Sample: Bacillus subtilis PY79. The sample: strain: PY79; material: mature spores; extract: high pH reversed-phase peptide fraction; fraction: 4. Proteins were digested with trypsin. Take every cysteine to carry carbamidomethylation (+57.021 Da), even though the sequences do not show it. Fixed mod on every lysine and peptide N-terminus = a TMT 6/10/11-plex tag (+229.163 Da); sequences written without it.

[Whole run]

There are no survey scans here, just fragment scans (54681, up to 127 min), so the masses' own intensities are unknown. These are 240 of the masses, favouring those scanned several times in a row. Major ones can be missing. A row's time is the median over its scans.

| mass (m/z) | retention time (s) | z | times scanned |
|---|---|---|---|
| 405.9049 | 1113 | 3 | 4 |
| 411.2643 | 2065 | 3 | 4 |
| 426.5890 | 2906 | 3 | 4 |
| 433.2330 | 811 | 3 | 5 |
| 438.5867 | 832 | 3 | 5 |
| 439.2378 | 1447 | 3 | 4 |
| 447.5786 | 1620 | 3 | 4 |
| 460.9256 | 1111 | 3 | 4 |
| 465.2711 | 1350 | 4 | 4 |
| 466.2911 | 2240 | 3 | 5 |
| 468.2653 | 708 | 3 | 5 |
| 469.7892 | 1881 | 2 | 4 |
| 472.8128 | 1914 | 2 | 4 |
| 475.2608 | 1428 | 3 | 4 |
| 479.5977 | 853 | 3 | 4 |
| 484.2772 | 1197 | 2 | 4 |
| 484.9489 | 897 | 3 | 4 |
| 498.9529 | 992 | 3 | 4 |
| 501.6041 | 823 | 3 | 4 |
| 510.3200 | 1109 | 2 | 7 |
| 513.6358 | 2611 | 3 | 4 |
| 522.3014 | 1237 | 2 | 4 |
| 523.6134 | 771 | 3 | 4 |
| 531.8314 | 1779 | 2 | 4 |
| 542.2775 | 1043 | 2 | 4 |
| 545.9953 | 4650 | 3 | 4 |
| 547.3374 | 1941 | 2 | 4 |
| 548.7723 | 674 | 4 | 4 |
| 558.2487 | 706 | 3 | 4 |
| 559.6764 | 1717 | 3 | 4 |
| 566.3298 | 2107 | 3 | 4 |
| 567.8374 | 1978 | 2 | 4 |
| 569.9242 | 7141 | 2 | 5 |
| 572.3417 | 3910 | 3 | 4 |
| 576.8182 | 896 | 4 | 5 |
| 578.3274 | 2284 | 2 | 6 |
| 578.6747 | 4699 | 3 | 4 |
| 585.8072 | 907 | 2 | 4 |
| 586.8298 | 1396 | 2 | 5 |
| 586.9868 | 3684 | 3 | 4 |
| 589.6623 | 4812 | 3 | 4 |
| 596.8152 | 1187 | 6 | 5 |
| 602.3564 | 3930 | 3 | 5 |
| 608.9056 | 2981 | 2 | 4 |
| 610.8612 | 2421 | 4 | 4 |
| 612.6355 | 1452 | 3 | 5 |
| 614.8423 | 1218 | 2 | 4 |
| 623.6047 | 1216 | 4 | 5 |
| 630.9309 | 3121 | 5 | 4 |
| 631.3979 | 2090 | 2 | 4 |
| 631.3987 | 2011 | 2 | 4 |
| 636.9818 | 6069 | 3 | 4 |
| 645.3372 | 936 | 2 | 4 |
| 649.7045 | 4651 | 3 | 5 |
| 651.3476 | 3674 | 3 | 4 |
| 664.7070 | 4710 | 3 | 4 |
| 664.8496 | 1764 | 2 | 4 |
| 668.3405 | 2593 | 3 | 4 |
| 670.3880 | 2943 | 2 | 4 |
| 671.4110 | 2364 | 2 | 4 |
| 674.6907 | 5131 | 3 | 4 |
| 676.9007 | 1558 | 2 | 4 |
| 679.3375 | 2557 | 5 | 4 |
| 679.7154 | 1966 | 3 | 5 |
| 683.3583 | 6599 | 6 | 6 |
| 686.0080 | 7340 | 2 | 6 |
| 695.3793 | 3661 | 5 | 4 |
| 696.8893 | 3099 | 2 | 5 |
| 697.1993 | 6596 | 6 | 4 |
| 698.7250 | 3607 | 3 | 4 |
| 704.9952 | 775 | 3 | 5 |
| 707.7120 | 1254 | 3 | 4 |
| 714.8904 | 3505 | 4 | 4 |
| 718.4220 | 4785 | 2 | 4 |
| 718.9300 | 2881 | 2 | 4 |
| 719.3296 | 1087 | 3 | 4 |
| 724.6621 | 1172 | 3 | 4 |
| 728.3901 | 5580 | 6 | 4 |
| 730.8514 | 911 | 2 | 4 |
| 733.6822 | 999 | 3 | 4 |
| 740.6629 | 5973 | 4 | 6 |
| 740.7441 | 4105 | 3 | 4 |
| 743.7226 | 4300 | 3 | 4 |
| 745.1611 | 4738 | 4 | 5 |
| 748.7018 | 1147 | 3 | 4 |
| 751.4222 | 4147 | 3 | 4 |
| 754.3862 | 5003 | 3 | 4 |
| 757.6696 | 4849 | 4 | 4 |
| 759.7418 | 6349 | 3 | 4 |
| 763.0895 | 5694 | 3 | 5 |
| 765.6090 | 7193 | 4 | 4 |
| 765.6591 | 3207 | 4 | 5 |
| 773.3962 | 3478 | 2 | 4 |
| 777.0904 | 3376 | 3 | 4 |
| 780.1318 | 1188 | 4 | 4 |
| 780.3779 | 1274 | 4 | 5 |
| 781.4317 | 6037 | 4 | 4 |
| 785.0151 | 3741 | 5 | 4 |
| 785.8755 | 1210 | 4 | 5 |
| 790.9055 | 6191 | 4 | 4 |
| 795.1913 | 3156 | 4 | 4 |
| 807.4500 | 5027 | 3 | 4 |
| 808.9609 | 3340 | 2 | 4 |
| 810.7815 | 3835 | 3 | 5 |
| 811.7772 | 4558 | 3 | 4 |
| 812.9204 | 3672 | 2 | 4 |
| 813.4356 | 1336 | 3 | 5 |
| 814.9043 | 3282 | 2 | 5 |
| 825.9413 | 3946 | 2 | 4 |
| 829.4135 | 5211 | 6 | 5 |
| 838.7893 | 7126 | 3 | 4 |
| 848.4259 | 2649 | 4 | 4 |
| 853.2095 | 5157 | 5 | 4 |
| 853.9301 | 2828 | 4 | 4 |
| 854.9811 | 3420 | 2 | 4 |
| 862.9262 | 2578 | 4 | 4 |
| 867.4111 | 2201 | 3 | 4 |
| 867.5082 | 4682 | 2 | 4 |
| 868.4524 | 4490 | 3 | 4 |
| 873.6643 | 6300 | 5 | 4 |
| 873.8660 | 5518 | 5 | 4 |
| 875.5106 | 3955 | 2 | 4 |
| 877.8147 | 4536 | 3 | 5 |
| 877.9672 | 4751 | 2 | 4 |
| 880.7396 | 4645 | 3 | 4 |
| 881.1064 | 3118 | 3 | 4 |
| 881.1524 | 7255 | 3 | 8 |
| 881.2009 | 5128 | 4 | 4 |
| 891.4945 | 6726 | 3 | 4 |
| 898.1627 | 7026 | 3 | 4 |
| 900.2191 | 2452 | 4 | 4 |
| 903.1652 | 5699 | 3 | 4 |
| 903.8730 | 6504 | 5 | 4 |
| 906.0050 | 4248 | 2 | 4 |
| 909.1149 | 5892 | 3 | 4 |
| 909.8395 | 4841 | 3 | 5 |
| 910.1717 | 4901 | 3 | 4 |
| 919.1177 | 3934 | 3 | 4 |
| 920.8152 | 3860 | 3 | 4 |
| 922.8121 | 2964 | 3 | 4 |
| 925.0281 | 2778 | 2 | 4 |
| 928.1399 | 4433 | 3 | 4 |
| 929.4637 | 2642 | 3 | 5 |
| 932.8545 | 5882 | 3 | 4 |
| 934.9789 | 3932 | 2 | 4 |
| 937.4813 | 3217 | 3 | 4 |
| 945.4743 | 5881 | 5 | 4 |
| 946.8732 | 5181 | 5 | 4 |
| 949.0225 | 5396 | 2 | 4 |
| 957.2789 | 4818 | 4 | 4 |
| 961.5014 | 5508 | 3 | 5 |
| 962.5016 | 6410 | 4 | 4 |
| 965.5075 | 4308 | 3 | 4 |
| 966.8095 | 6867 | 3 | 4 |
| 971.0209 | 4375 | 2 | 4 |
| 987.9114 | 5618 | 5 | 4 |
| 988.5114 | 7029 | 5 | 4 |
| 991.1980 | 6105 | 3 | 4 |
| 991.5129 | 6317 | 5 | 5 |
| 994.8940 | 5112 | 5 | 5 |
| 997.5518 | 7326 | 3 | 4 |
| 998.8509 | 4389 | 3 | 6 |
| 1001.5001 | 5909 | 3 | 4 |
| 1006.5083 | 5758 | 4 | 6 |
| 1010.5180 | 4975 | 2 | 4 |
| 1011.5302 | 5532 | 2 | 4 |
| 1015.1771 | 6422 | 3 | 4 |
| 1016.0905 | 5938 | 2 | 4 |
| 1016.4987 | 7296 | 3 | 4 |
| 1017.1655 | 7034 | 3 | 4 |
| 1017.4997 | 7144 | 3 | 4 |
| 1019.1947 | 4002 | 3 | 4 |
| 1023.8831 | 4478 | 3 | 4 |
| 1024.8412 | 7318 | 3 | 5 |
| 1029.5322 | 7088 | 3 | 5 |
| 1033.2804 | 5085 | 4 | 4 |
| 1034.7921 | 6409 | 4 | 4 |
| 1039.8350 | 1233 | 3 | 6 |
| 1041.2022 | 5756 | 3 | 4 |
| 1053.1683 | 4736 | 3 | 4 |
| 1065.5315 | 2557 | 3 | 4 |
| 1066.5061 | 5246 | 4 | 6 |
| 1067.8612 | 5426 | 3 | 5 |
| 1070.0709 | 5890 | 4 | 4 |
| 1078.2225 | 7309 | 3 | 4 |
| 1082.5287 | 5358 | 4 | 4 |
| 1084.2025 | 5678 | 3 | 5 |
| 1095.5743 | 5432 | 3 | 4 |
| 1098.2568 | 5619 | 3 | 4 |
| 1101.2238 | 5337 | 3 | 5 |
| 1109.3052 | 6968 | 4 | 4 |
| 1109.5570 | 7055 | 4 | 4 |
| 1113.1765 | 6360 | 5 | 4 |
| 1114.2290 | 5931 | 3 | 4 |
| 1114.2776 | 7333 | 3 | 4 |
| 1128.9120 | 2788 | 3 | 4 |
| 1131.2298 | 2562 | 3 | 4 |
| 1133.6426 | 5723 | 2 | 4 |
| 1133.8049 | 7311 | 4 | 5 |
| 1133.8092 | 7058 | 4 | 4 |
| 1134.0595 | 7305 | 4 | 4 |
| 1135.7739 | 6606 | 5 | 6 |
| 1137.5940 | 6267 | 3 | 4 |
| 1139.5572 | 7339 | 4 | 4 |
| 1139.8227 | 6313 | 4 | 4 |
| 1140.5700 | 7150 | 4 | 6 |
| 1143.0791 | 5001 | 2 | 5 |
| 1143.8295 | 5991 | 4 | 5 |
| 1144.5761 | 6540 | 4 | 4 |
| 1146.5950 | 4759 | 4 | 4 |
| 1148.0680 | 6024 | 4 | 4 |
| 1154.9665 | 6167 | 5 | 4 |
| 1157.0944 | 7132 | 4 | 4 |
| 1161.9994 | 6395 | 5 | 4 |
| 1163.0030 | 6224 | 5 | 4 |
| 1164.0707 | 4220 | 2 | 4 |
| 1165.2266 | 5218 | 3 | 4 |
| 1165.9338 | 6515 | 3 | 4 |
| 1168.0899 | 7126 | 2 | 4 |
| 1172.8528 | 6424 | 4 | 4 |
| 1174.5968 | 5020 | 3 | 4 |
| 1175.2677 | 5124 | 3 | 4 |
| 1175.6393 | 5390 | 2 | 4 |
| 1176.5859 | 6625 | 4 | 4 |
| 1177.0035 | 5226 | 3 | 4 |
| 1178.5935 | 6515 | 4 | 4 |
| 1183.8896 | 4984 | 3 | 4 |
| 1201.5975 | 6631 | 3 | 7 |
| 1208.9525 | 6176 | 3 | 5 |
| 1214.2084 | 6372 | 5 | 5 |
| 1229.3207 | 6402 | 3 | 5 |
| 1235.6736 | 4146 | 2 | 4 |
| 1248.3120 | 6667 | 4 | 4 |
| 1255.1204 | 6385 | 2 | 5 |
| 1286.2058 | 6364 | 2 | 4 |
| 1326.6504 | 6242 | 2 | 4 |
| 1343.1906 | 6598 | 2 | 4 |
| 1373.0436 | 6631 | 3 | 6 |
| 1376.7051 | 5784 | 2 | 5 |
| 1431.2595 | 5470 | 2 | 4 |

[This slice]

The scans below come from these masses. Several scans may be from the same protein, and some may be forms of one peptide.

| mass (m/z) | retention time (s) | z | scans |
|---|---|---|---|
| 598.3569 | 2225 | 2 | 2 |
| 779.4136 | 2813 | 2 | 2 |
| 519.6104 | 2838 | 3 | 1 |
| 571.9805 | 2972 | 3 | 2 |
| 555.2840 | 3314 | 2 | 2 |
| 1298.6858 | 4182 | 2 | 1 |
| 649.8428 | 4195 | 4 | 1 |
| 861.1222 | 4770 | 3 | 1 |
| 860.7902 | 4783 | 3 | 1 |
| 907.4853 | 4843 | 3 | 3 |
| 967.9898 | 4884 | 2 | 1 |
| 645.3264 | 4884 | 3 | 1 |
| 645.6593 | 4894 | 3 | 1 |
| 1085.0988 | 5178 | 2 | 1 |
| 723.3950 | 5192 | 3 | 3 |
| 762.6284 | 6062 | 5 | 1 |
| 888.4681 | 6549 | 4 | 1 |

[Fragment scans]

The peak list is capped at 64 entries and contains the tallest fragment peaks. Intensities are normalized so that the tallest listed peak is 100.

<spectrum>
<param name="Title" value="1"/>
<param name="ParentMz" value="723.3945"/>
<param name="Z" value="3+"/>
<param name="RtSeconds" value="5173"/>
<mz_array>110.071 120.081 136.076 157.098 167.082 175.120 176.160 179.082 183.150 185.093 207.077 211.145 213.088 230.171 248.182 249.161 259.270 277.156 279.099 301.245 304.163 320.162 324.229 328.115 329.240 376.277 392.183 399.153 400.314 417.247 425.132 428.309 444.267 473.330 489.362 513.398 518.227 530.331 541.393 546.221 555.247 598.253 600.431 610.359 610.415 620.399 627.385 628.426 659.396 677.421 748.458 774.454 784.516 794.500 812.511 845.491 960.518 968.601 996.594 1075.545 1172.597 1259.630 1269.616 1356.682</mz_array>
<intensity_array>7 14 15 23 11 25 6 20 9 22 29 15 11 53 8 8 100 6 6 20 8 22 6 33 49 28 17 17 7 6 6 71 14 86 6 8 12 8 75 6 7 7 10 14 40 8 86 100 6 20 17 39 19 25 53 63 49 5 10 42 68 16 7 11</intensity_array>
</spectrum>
Best match: VVLSPSPSPDDAFPLIER
How sure: fairly confident, 90%
Lower-ranked matches: none found
Peak identities:
  628.43 b4
  627.39 y5
  541.39 b3
  428.31 b2
  1172.60 y10
  845.49 y7
  230.17 cleaved tag
  812.51 b6
  960.52 y8
  329.24 b1
  1075.55 y9
  610.42 b4-H2O
  774.45 y6
  328.12 int. PDD
  794.50 b6-H2O
  175.12 y1
  157.10 int. SP-CO
  185.09 int. SP
  301.25 a1
  784.52 a6
  399.15 int. PDDA
  1259.63 y11
  211.15 int. PL
  610.36 y5-NH3
  120.08 imm. F
  213.09 int. PD
  1356.68 y12
  167.08 int. SP-H2O
  600.43 a4
  996.59 b8
  183.15 int. PL-CO
  513.40 a3
  304.16 y2
  530.33 y4
  400.31 a2
  546.22 int. PDDAF
  324.23 int. PLI
  417.25 y3
  968.60 a8

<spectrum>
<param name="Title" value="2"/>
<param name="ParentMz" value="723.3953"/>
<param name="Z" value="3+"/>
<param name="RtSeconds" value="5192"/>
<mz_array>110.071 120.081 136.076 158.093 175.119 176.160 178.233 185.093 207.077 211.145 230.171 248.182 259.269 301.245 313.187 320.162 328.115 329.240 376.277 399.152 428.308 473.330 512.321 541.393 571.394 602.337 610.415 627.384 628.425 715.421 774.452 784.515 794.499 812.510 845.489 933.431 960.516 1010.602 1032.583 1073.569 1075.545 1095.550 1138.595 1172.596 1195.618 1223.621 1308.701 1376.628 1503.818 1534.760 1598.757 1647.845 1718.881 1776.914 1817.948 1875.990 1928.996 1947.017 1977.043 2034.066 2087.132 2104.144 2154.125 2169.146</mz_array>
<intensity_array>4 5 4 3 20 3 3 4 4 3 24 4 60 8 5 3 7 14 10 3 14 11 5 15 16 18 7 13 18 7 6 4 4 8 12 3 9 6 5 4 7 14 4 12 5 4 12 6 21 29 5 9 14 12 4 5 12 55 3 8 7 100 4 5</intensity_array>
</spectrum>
The same precursor as scan 1 and at about the same time. Shared peaks include that scan's b6, y1, y5, y6, y7, y8, y9 and y10.
Best match: VVLSPSPSPDDAFPLIER
How sure: confident, 99%
Lower-ranked matches: none found
Peak identities:
  230.17 cleaved tag
  175.12 y1
  628.43 b4
  541.39 b3
  329.24 b1
  428.31 b2
  627.38 y5
  1172.60 y10
  845.49 y7
  960.52 y8
  812.51 b6
  301.25 a1
  610.42 b4-H2O
  1075.55 y9
  328.12 int. PDD
  774.45 y6
  512.32 y4-H2O
  120.08 imm. F
  794.50 b6-H2O
  784.52 a6
  399.15 int. PDDA
  158.09 y1-NH3

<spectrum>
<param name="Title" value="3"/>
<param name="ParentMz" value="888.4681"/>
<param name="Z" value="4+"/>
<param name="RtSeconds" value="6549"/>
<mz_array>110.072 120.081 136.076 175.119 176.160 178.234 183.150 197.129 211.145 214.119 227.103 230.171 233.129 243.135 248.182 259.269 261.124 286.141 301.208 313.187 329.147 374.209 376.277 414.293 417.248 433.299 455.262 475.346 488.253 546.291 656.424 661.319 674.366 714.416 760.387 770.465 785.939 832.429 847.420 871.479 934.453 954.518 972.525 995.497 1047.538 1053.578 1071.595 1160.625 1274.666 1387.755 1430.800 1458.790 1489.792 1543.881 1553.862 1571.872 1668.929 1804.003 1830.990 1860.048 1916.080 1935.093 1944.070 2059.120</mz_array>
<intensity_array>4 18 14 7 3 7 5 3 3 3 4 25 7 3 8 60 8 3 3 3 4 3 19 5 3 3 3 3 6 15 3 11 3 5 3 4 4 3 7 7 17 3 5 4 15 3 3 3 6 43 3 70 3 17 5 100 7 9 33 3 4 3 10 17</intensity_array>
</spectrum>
Best match: AIEENKEDAIPYINFANLLSSVN[Deamidated]ELER
How sure: confident, 99%
Lower-ranked matches: none found
Peak identities:
  1571.87 b10
  1458.79 b9
  1387.76 b8
  230.17 cleaved tag
  120.08 imm. F
  934.45 y8
  2059.12 b14
  1543.88 a10
  1047.54 y9
  546.29 y4
  136.08 imm. Y
  661.32 y5
  261.12 int. PY
  1668.93 b11
  233.13 int. PY-CO
  175.12 y1
  847.42 y7
  1274.67 y11
  488.25 int. PYIN
  414.29 b2
  183.15 int. IP-CO
  1553.86 b10-H2O
  374.21 int. IPY
  760.39 y6
  1430.80 a9
  243.14 int. IE
  417.25 y3
  1160.63 y10
  211.15 int. IP
  301.21 b1

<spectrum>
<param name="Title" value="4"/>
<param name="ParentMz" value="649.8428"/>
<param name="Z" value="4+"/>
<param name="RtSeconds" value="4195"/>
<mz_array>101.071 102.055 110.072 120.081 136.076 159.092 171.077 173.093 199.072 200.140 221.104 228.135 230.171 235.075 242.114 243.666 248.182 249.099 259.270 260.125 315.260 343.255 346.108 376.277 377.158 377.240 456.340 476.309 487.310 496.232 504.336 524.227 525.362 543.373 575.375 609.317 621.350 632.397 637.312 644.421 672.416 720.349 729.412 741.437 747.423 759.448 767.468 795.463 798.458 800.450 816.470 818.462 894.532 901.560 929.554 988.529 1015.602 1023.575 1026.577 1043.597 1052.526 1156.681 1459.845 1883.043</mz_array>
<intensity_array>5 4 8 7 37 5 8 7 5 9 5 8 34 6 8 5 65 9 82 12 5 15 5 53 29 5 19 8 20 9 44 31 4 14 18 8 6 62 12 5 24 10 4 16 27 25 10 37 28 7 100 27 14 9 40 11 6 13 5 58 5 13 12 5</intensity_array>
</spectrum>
Best match: ILSESGLNITSAESM[Oxidation]ADGAQK
How sure: confident, 99%
Lower-ranked matches: none found
Peak identities:
  816.47 b6
  632.40 y4
  1043.60 b8
  376.28 y1
  504.34 y2
  929.55 b7
  230.17 cleaved tag
  798.46 b6-H2O
  747.42 y5
  818.46 y6
  759.45 b5
  672.42 b4
  487.31 y2-NH3
  456.34 b2
  575.38 y3
  741.44 b5-H2O
  343.26 b1
  543.37 b3
  1156.68 b9
  260.13 int. TSA
  988.53 y8-CH4SO
  901.56 a7
  200.14 int. LN-CO
  242.11 int. TSA-H2O
  228.14 int. LN
  800.45 y6-H2O
  235.08 int. SM[Oxidation]
  1015.60 a8
  315.26 a1
  101.07 imm. Q
  644.42 a4
  1052.53 y8
  1026.58 b8-NH3
  525.36 b3-H2O
  729.41 y5-H2O
  102.06 imm. E

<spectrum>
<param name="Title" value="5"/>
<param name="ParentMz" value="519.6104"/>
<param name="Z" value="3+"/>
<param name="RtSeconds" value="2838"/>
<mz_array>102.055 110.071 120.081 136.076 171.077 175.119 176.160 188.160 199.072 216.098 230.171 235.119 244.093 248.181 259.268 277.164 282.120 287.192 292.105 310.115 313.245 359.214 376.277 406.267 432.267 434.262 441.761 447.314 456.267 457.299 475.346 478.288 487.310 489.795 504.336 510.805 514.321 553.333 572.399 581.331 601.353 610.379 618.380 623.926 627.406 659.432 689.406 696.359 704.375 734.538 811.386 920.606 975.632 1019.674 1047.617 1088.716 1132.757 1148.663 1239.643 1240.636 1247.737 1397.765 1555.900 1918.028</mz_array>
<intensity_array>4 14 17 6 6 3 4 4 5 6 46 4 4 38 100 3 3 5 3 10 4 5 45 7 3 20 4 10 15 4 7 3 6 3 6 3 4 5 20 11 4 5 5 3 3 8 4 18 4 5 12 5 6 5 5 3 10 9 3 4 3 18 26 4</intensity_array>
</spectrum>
Best match: GFFDDQNQK
How sure: confident, 99%
Lower-ranked matches: none found
Peak identities:
  230.17 cleaved tag
  376.28 y1
  434.26 b2
  696.36 b4
  120.08 imm. F
  811.39 b5
  581.33 b3
  406.27 a2
  504.34 y2
  487.31 y2-NH3
  287.19 b1
  618.38 y3
  553.33 a3
  601.35 y3-NH3

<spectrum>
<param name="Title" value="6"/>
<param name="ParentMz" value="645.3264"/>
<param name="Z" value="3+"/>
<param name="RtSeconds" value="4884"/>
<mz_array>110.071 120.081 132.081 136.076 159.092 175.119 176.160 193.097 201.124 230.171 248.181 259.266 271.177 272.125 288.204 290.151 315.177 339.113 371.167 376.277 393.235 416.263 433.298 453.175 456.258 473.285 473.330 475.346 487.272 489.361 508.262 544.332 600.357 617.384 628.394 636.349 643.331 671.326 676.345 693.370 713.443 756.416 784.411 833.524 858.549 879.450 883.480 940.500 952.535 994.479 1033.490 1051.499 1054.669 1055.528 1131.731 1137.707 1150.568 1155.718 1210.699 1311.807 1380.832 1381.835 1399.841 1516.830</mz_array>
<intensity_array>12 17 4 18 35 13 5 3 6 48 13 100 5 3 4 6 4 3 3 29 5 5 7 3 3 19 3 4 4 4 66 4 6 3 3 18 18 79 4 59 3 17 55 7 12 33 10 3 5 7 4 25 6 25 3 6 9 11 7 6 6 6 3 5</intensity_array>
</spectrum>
Best match: YDYIVGDWGYGQLR
How sure: confident, 99%
Lower-ranked matches: none found
Peak identities:
  671.33 b3
  508.26 b2
  693.37 y6
  784.41 b4
  230.17 cleaved tag
  159.09 imm. W
  879.45 y7
  1051.50 y9
  1055.53 b7
  473.29 y4
  136.08 imm. Y
  636.35 y5
  643.33 a3
  756.42 a4
  175.12 y1
  883.48 b5
  1150.57 y10
  994.48 y8
  393.24 b1
  416.26 y3
  271.18 y2-NH3
  676.35 y6-NH3
  288.20 y2
  1033.49 y9-H2O
  272.13 int. VGD
  940.50 b6
  456.26 y4-NH3

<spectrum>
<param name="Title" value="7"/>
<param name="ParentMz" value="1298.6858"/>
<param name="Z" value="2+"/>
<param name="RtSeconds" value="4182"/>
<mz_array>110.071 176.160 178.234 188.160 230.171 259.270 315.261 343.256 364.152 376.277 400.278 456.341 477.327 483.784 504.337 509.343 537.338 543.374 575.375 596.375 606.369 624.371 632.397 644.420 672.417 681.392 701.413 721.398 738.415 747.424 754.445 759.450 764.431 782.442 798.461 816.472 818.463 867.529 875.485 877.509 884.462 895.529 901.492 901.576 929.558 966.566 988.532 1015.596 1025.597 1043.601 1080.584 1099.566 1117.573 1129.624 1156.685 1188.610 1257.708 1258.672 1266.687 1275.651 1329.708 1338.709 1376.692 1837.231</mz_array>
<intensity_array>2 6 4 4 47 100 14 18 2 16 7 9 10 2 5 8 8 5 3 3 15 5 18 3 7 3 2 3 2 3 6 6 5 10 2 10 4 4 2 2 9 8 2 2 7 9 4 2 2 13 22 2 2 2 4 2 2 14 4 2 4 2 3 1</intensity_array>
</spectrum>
Same neutral mass as scan 4, in a different charge state and at about the same time. Recurring here: scan 4's b8, b9, y1, y2, y3, y4, y5 and y6.
Best match: ILSESGLNITSAESM[Oxidation]ADGAQK
How sure: confident, 99%
Lower-ranked matches: none found
Peak identities:
  230.17 cleaved tag
  632.40 y4
  343.26 b1
  376.28 y1
  315.26 a1
  1043.60 b8
  816.47 b6
  456.34 b2
  672.42 b4
  929.56 b7
  759.45 b5
  543.37 b3
  504.34 y2
  988.53 y8-CH4SO
  1266.69 parent-CH4SO²⁺
  818.46 y6
  1156.69 b9
  747.42 y5
  575.38 y3
  1376.69 y12-CH4SO
  644.42 a4
  1117.57 y9-CH4SO
  798.46 b6-H2O
  1188.61 y10-CH4SO
  1275.65 y11-CH4SO
  1025.60 b8-H2O
Probable co-eluting peptide: LGHSGTIAYEAWPVYDETK, charge 2, m/z 1298.18; its peaks: b2 400.28, y2 477.33, b3 537.34, y3 606.37, b4 624.37, b5 681.39, y4 721.40, b6 782.44, y5 884.46, b7 895.53, b8 966.57, y7 1080.58, b9 1129.62, b10 1258.67, b11 1329.71

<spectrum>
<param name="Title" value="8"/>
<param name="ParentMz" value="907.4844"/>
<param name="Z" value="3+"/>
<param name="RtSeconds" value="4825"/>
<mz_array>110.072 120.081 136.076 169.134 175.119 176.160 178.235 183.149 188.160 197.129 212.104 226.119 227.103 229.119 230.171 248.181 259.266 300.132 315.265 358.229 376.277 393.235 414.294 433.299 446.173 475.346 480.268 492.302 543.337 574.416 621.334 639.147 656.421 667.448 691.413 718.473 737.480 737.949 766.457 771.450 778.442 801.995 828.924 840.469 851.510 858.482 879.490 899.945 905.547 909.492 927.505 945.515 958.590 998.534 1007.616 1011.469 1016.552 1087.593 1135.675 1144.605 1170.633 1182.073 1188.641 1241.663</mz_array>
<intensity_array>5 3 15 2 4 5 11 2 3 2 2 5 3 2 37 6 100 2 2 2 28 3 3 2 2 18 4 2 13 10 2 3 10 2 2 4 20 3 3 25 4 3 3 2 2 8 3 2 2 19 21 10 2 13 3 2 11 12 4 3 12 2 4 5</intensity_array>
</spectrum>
Best match: ALELDSSAATAYYGAGNVYVVK
How sure: fairly confident, 90%
Lower-ranked matches: none found
Peak identities:
  230.17 cleaved tag
  376.28 y1
  771.45 b5
  927.51 b7-H2O
  737.48 y4
  475.35 y2
  136.08 imm. Y
  543.34 b3
  998.53 b8-H2O
  1170.63 b10-H2O
  1087.59 b9
  1016.55 b8
  656.42 b4
  574.42 y3
  945.52 b7
  858.48 b6
  1241.66 b11-H2O
  1135.68 y9
  1188.64 b10
  1007.62 y7
  414.29 b2
  229.12 int. LD
  840.47 b6-H2O
  300.13 int. GAGN

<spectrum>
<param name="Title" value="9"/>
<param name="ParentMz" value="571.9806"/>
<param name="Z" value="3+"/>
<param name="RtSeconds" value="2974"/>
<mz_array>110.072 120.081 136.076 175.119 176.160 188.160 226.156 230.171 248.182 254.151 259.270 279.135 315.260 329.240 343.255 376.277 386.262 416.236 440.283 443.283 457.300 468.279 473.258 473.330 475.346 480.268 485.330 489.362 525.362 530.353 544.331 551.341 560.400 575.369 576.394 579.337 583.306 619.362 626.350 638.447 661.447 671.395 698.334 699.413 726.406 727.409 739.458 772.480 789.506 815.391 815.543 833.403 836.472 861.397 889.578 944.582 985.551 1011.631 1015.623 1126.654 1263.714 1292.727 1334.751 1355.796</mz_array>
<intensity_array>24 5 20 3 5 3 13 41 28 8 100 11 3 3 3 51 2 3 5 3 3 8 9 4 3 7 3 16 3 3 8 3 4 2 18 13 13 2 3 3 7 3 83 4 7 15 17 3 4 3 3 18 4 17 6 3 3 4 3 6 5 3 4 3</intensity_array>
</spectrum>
Best match: THDDYIYSLK at M+1
How sure: confident, 99%
Lower-ranked matches: none found
Peak identities:
  698.33 b4
  376.28 y1
  230.17 cleaved tag
  110.07 imm. H
  136.08 imm. Y
  576.39 y3
  833.40 a5
  739.46 y4
  861.40 b5
  489.36 y2
  583.31 b3
  468.28 b2
  440.28 a2

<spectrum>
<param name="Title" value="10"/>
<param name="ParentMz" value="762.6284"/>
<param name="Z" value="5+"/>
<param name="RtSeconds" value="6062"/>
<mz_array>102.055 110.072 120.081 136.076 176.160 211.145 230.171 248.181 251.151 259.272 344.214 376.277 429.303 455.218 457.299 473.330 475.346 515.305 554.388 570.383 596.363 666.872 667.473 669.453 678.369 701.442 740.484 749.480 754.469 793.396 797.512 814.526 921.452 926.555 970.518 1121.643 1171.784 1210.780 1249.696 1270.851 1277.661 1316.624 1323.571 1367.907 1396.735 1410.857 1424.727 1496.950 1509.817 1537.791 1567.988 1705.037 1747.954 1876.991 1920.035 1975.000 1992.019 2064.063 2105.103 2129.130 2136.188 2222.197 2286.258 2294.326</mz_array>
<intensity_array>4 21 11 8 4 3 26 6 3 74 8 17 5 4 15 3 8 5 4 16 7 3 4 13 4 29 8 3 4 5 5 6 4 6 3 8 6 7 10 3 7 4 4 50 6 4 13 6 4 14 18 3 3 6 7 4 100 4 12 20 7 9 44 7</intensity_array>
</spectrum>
Best match: NIIVAGEAEEFLPLEDLHAEPVKLPEVK + a sodium ion in place of a proton (+21.982 Da) (site open)
How sure: fairly confident, 90%
Lower-ranked matches: none found
Peak identities:
  1992.02 b16
  1367.91 y8
  701.44 y4
  230.17 cleaved tag
  110.07 imm. H
  1567.99 y10
  376.28 y1
  570.38 b3
  457.30 b2
  669.45 b4
  1424.73 b11
  2105.10 b17
  120.08 imm. F
  740.48 b5
  344.21 b1
  475.35 y2
  1277.66 b10
  1876.99 b15
  1171.78 y6
  926.56 b7
  1496.95 y9
  1396.74 a11
  814.53 y5
  429.30 a2
  797.51 b6
  1975.00 b16-NH3
  667.47 int. PVKL
  455.22 int. PLED
  554.39 int. PVK
  102.06 imm. E
  1705.04 y11
  211.15 int. LP
  251.15 int. LH
  1270.85 y7
  1747.95 b14

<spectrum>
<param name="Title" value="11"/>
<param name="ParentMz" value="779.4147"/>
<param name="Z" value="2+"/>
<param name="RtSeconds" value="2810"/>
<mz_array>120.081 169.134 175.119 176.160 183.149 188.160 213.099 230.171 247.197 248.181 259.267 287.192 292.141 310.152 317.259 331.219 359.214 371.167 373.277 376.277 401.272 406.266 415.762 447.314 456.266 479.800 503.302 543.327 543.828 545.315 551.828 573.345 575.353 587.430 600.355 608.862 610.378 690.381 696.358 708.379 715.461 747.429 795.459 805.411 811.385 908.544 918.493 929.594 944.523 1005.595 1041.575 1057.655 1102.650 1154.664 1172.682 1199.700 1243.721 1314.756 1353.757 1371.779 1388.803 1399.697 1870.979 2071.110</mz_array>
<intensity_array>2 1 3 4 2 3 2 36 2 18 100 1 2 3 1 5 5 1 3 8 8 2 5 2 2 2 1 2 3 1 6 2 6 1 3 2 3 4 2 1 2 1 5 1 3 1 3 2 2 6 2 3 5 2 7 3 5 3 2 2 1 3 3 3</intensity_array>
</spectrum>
Best match: GFFDDQNQK at M+1
How sure: doubtful, 30%
Lower-ranked matches: something unlisted (leaning, 70%)
Peak identities:
  230.17 cleaved tag
  376.28 y1
  811.39 b5
  120.08 imm. F
  696.36 b4
  406.27 a2
  287.19 b1

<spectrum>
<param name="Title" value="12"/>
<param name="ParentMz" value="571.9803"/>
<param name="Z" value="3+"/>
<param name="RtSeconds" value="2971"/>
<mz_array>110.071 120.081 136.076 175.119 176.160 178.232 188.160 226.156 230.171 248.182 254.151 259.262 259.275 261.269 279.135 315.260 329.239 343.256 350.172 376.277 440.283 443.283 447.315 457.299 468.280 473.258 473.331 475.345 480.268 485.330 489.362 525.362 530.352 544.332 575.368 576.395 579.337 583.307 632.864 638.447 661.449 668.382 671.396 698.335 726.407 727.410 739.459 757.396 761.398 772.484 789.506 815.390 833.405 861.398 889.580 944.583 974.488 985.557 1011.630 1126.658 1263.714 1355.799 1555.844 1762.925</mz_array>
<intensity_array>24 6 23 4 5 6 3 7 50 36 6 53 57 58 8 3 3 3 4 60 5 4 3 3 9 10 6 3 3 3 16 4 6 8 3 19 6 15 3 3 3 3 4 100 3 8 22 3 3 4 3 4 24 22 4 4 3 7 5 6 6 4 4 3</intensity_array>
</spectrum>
Best match: THDDYIYSLK at M+1
How sure: confident, 99%
Lower-ranked matches: none found
Peak identities:
  698.34 b4
  376.28 y1
  230.17 cleaved tag
  833.41 a5
  110.07 imm. H
  136.08 imm. Y
  861.40 b5
  739.46 y4
  576.40 y3
  489.36 y2
  583.31 b3
  468.28 b2
  440.28 a2
  974.49 b6

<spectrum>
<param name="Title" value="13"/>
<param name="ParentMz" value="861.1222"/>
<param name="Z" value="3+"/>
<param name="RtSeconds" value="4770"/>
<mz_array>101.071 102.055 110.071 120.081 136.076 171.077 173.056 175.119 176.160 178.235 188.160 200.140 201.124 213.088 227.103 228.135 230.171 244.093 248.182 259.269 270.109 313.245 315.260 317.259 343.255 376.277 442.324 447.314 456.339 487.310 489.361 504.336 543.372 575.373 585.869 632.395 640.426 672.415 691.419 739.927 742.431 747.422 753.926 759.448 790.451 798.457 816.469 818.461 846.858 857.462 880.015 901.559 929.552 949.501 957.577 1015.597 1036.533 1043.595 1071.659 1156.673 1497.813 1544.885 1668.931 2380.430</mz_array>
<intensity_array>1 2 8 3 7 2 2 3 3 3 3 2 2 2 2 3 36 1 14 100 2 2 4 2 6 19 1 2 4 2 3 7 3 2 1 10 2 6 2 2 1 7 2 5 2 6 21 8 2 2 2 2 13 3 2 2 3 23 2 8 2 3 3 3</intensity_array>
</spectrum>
Best match: ILSESGLNITSAESMADGAQK at M+1
How sure: confident, 99%
Lower-ranked matches: none found
Peak identities:
  230.17 cleaved tag
  1043.60 b8
  816.47 b6
  376.28 y1
  929.55 b7
  632.40 y4
  1156.67 b9
  818.46 y6
  504.34 y2
  747.42 y5
  672.42 b4
  798.46 b6-H2O
  343.26 b1
  759.45 b5
  315.26 a1
  456.34 b2
  949.50 y7
  1036.53 y8
  543.37 b3
  1015.60 a8
  487.31 y2-NH3
  575.37 y3
  901.56 a7
  102.06 imm. E
  244.09 int. ADG
  101.07 imm. Q

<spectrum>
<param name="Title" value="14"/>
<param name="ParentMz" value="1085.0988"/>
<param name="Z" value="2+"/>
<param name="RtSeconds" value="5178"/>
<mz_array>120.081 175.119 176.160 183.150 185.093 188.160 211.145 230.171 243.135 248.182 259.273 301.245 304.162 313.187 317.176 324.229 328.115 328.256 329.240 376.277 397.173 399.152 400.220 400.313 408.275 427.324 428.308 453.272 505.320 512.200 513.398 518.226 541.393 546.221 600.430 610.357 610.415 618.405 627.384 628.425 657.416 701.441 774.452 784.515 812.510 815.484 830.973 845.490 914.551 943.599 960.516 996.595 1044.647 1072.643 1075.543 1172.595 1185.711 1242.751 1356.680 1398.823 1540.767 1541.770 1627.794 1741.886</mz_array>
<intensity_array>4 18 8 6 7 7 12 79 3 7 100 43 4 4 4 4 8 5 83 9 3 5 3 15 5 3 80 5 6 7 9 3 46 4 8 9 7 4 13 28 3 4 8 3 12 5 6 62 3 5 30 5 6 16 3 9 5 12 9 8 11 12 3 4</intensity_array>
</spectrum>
Best match: VVLSPSPSPDDAFPLIER at M+1
How sure: confident, 99%
Lower-ranked matches: none found
Peak identities:
  329.24 b1
  428.31 b2
  230.17 cleaved tag
  845.49 y7
  541.39 b3
  301.25 a1
  960.52 y8
  628.43 b4
  175.12 y1
  400.31 a2
  627.38 y5
  211.15 int. PL
  1541.77 y14 13C
  812.51 b6
  1540.77 y14
  1172.60 y10
  610.36 y5-NH3
  1356.68 y12
  513.40 a3
  328.12 int. PDD
  774.45 y6
  600.43 a4
  610.42 b4-H2O
  512.20 int. PSPDD
  185.09 int. SP
  183.15 int. PL-CO
  453.27 int. PLIE
  399.15 int. PDDA
  996.60 b8
  120.08 imm. F
  546.22 int. PDDAF
  324.23 int. PLI
  304.16 y2
  784.52 a6
  243.14 int. IE
  1627.79 y15
  1075.54 y9
  400.22 y3-NH3
  397.17 int. PSPD

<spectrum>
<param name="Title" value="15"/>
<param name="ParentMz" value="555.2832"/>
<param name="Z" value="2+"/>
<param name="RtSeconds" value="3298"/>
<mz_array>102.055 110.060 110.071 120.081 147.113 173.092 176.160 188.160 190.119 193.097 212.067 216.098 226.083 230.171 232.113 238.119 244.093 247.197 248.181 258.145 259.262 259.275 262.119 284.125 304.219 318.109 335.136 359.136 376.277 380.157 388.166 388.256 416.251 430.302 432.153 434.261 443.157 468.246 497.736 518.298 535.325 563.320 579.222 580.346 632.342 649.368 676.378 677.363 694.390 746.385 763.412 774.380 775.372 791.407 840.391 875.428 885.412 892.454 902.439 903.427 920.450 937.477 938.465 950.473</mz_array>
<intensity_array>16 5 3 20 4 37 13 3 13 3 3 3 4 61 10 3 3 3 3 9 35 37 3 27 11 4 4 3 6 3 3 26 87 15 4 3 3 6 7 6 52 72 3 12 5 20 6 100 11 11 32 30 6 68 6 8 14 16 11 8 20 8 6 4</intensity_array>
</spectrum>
Best match: unidentified

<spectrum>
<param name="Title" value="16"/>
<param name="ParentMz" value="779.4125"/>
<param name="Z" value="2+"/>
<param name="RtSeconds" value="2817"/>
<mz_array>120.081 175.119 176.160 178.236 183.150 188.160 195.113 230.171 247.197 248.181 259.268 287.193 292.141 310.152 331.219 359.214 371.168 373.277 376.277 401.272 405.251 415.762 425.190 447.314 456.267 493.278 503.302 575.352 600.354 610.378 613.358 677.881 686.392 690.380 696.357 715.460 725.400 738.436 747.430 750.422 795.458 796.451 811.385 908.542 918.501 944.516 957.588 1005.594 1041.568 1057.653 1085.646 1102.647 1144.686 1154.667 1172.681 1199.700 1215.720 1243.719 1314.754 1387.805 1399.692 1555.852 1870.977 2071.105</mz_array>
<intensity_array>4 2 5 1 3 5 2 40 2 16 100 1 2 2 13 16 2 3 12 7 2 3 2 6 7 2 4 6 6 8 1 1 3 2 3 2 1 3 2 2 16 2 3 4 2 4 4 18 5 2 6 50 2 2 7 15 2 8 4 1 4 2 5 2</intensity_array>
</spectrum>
Best match: GFFDDQNQK at M+1
How sure: doubtful, 30%
Lower-ranked matches: something unlisted (leaning, 70%)
Peak identities:
  230.17 cleaved tag
  376.28 y1
  120.08 imm. F
  811.39 b5
  696.36 b4
  287.19 b1

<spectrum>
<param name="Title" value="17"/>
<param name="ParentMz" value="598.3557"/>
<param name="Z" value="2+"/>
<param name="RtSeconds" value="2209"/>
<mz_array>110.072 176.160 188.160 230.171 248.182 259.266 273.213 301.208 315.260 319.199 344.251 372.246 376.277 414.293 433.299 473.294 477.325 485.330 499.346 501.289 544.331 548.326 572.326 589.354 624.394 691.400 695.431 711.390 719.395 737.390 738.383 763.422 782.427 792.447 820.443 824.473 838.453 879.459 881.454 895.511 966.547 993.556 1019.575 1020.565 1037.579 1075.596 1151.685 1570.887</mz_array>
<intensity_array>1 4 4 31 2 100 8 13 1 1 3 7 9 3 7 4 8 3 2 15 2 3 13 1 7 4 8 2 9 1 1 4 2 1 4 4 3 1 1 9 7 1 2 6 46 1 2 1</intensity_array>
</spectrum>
Best match: AAEAFTK
How sure: fairly confident, 95%
Lower-ranked matches: none found
Peak identities:
  230.17 cleaved tag
  501.29 b3
  572.33 b4
  301.21 b1
  376.28 y1
  719.40 b5
  895.51 y6
  477.33 y2
  695.43 y4
  273.21 a1
  624.39 y3
  372.25 b2
  824.47 y5
  820.44 b6
  473.29 a3
  691.40 a5
  344.25 a2
  544.33 a4
  792.45 a6
  589.35 parent-H2O²⁺
Probable co-eluting peptide: ALAYDGK, charge 2, m/z 598.36; its peaks: b2 414.29, y2 433.30, b3 485.33, y3 548.33, y4 711.39, b5 763.42, y5 782.43

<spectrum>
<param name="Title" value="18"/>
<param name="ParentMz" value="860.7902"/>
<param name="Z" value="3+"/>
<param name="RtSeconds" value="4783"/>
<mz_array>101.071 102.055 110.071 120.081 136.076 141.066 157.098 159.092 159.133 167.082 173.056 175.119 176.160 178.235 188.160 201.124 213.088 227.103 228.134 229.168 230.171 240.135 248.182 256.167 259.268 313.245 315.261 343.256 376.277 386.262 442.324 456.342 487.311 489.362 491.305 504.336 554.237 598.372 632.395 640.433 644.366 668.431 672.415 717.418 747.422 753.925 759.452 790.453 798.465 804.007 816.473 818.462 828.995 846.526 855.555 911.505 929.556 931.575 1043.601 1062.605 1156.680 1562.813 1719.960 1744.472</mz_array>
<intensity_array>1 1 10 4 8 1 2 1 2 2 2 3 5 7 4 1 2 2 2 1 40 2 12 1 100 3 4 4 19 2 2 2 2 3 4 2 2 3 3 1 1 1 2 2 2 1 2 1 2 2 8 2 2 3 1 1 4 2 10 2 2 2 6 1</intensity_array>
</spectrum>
Compared with scan 4, the neutral mass is about 15.99 Da lighter. Shared peaks include that scan's b7, b8, b9, y1, y2, y4, y5 and y6.
Best match: ILSESGLNITSAESMADGAQK
How sure: confident, 99%
Lower-ranked matches: none found
Peak identities:
  230.17 cleaved tag
  376.28 y1
  1043.60 b8
  816.47 b6
  343.26 b1
  315.26 a1
  929.56 b7
  632.40 y4
  818.46 y6
  747.42 y5
  1156.68 b9
  456.34 b2
  798.47 b6-H2O
  759.45 b5
  487.31 y2-NH3
  504.34 y2
  672.42 b4
  101.07 imm. Q
  102.06 imm. E

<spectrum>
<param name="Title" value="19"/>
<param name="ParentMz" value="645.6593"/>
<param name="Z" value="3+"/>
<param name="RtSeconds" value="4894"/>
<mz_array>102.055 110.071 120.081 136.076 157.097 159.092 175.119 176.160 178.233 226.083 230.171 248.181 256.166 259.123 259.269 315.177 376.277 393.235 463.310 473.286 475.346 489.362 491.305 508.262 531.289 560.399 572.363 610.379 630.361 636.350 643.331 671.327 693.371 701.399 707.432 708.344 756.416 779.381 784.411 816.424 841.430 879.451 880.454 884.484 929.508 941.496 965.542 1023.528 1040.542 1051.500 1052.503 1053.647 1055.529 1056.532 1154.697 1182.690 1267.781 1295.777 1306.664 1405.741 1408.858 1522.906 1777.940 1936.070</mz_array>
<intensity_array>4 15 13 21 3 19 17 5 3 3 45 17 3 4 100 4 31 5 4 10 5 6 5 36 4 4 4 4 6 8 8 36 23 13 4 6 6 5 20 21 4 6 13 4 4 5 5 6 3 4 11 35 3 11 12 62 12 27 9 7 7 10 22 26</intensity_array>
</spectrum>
Best match: YDYIVGDWGYGQLR at M+1
How sure: confident, 99%
Lower-ranked matches: none found
Peak identities:
  230.17 cleaved tag
  508.26 b2
  671.33 b3
  693.37 y6
  136.08 imm. Y
  784.41 b4
  159.09 imm. W
  175.12 y1
  880.45 y7 13C
  1056.53 b7 13C
  1052.50 y9 13C
  473.29 y4
  643.33 a3
  636.35 y5
  879.45 y7
  756.42 a4
  393.24 b1
  1051.50 y9
  1055.53 b7

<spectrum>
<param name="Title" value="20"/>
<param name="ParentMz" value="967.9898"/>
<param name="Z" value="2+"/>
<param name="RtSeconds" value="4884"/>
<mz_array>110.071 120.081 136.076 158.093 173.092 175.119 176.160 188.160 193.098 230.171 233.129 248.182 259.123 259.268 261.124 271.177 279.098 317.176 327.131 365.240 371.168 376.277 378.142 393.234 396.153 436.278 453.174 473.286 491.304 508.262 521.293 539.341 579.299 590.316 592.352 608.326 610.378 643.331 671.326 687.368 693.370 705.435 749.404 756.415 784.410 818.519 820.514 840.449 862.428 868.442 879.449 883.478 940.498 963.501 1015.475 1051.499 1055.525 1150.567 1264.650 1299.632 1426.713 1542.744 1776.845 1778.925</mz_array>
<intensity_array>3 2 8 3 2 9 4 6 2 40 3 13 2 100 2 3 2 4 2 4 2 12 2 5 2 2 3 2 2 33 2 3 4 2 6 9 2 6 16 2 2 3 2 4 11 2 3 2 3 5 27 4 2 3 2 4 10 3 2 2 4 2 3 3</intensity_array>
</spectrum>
Best match: YDYIVGDWGYGQLR at M+1
How sure: confident, 99%
Lower-ranked matches: none found
Peak identities:
  230.17 cleaved tag
  508.26 b2
  879.45 y7
  671.33 b3
  784.41 b4
  1055.53 b7
  175.12 y1
  136.08 imm. Y
  643.33 a3
  393.23 b1
  365.24 a1
  1426.71 y12
  756.42 a4
  883.48 b5
  1051.50 y9
  1150.57 y10
  862.43 y7-NH3
  158.09 y1-NH3
  271.18 y2-NH3
  693.37 y6
  940.50 b6
  473.29 y4

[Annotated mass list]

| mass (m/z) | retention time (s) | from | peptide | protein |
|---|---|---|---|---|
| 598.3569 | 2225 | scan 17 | AAEAFTK | yrrB |
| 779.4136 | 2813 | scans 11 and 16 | GFFDDQNQK at M+1 (only a guess) | yutD, if the peptide is right |
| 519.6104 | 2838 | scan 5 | GFFDDQNQK | yutD |
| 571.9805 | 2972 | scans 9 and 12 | THDDYIYSLK at M+1 | dhbE |
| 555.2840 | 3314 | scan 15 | unlabelled | - |
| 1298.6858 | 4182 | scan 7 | ILSESGLNITSAESM[Oxidation]ADGAQK | sucC |
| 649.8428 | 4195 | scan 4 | ILSESGLNITSAESM[Oxidation]ADGAQK | sucC |
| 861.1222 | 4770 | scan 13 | ILSESGLNITSAESMADGAQK at M+1 | sucC |
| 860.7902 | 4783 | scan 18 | ILSESGLNITSAESMADGAQK | sucC |
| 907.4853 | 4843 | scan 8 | ALELDSSAATAYYGAGNVYVVK | yrrB |
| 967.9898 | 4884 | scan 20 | YDYIVGDWGYGQLR at M+1 | yutD |
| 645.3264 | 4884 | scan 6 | YDYIVGDWGYGQLR | yutD |
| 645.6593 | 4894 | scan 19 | YDYIVGDWGYGQLR at M+1 | yutD |
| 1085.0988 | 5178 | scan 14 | VVLSPSPSPDDAFPLIER at M+1 | dhbE |
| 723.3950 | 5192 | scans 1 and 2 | VVLSPSPSPDDAFPLIER | dhbE |
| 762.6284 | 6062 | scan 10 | NIIVAGEAEEFLPLEDLHAEPVKLPEVK and a sodium ion in place of a proton (+21.982 Da), position not fixed by the fragments | dhbE |
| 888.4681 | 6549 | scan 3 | AIEENKEDAIPYINFANLLSSVN[Deamidated]ELER | yrrB |

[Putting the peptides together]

- Scans 1, 2, 9, 10, 12 and 14: 3 peptides of 2,3-dihydroxybenzoate-AMP ligase (dhbE, P40871). These scans cover residues 153-180, 203-212 and 253-270 of its 539 residues.
- Scans 3, 8 and 17: 3 peptides of TPR repeat-containing protein YrrB (yrrB, O34452). These scans cover residues 9-42 and 50-71 of its 206 residues.
- Scans 5, 6, 19 and 20: 2 peptides of Putative antitoxin YutD (yutD, O32127). These scans cover residues 35-48 and 51-59 of its 91 residues. Scans 11 and 16 may belong here too.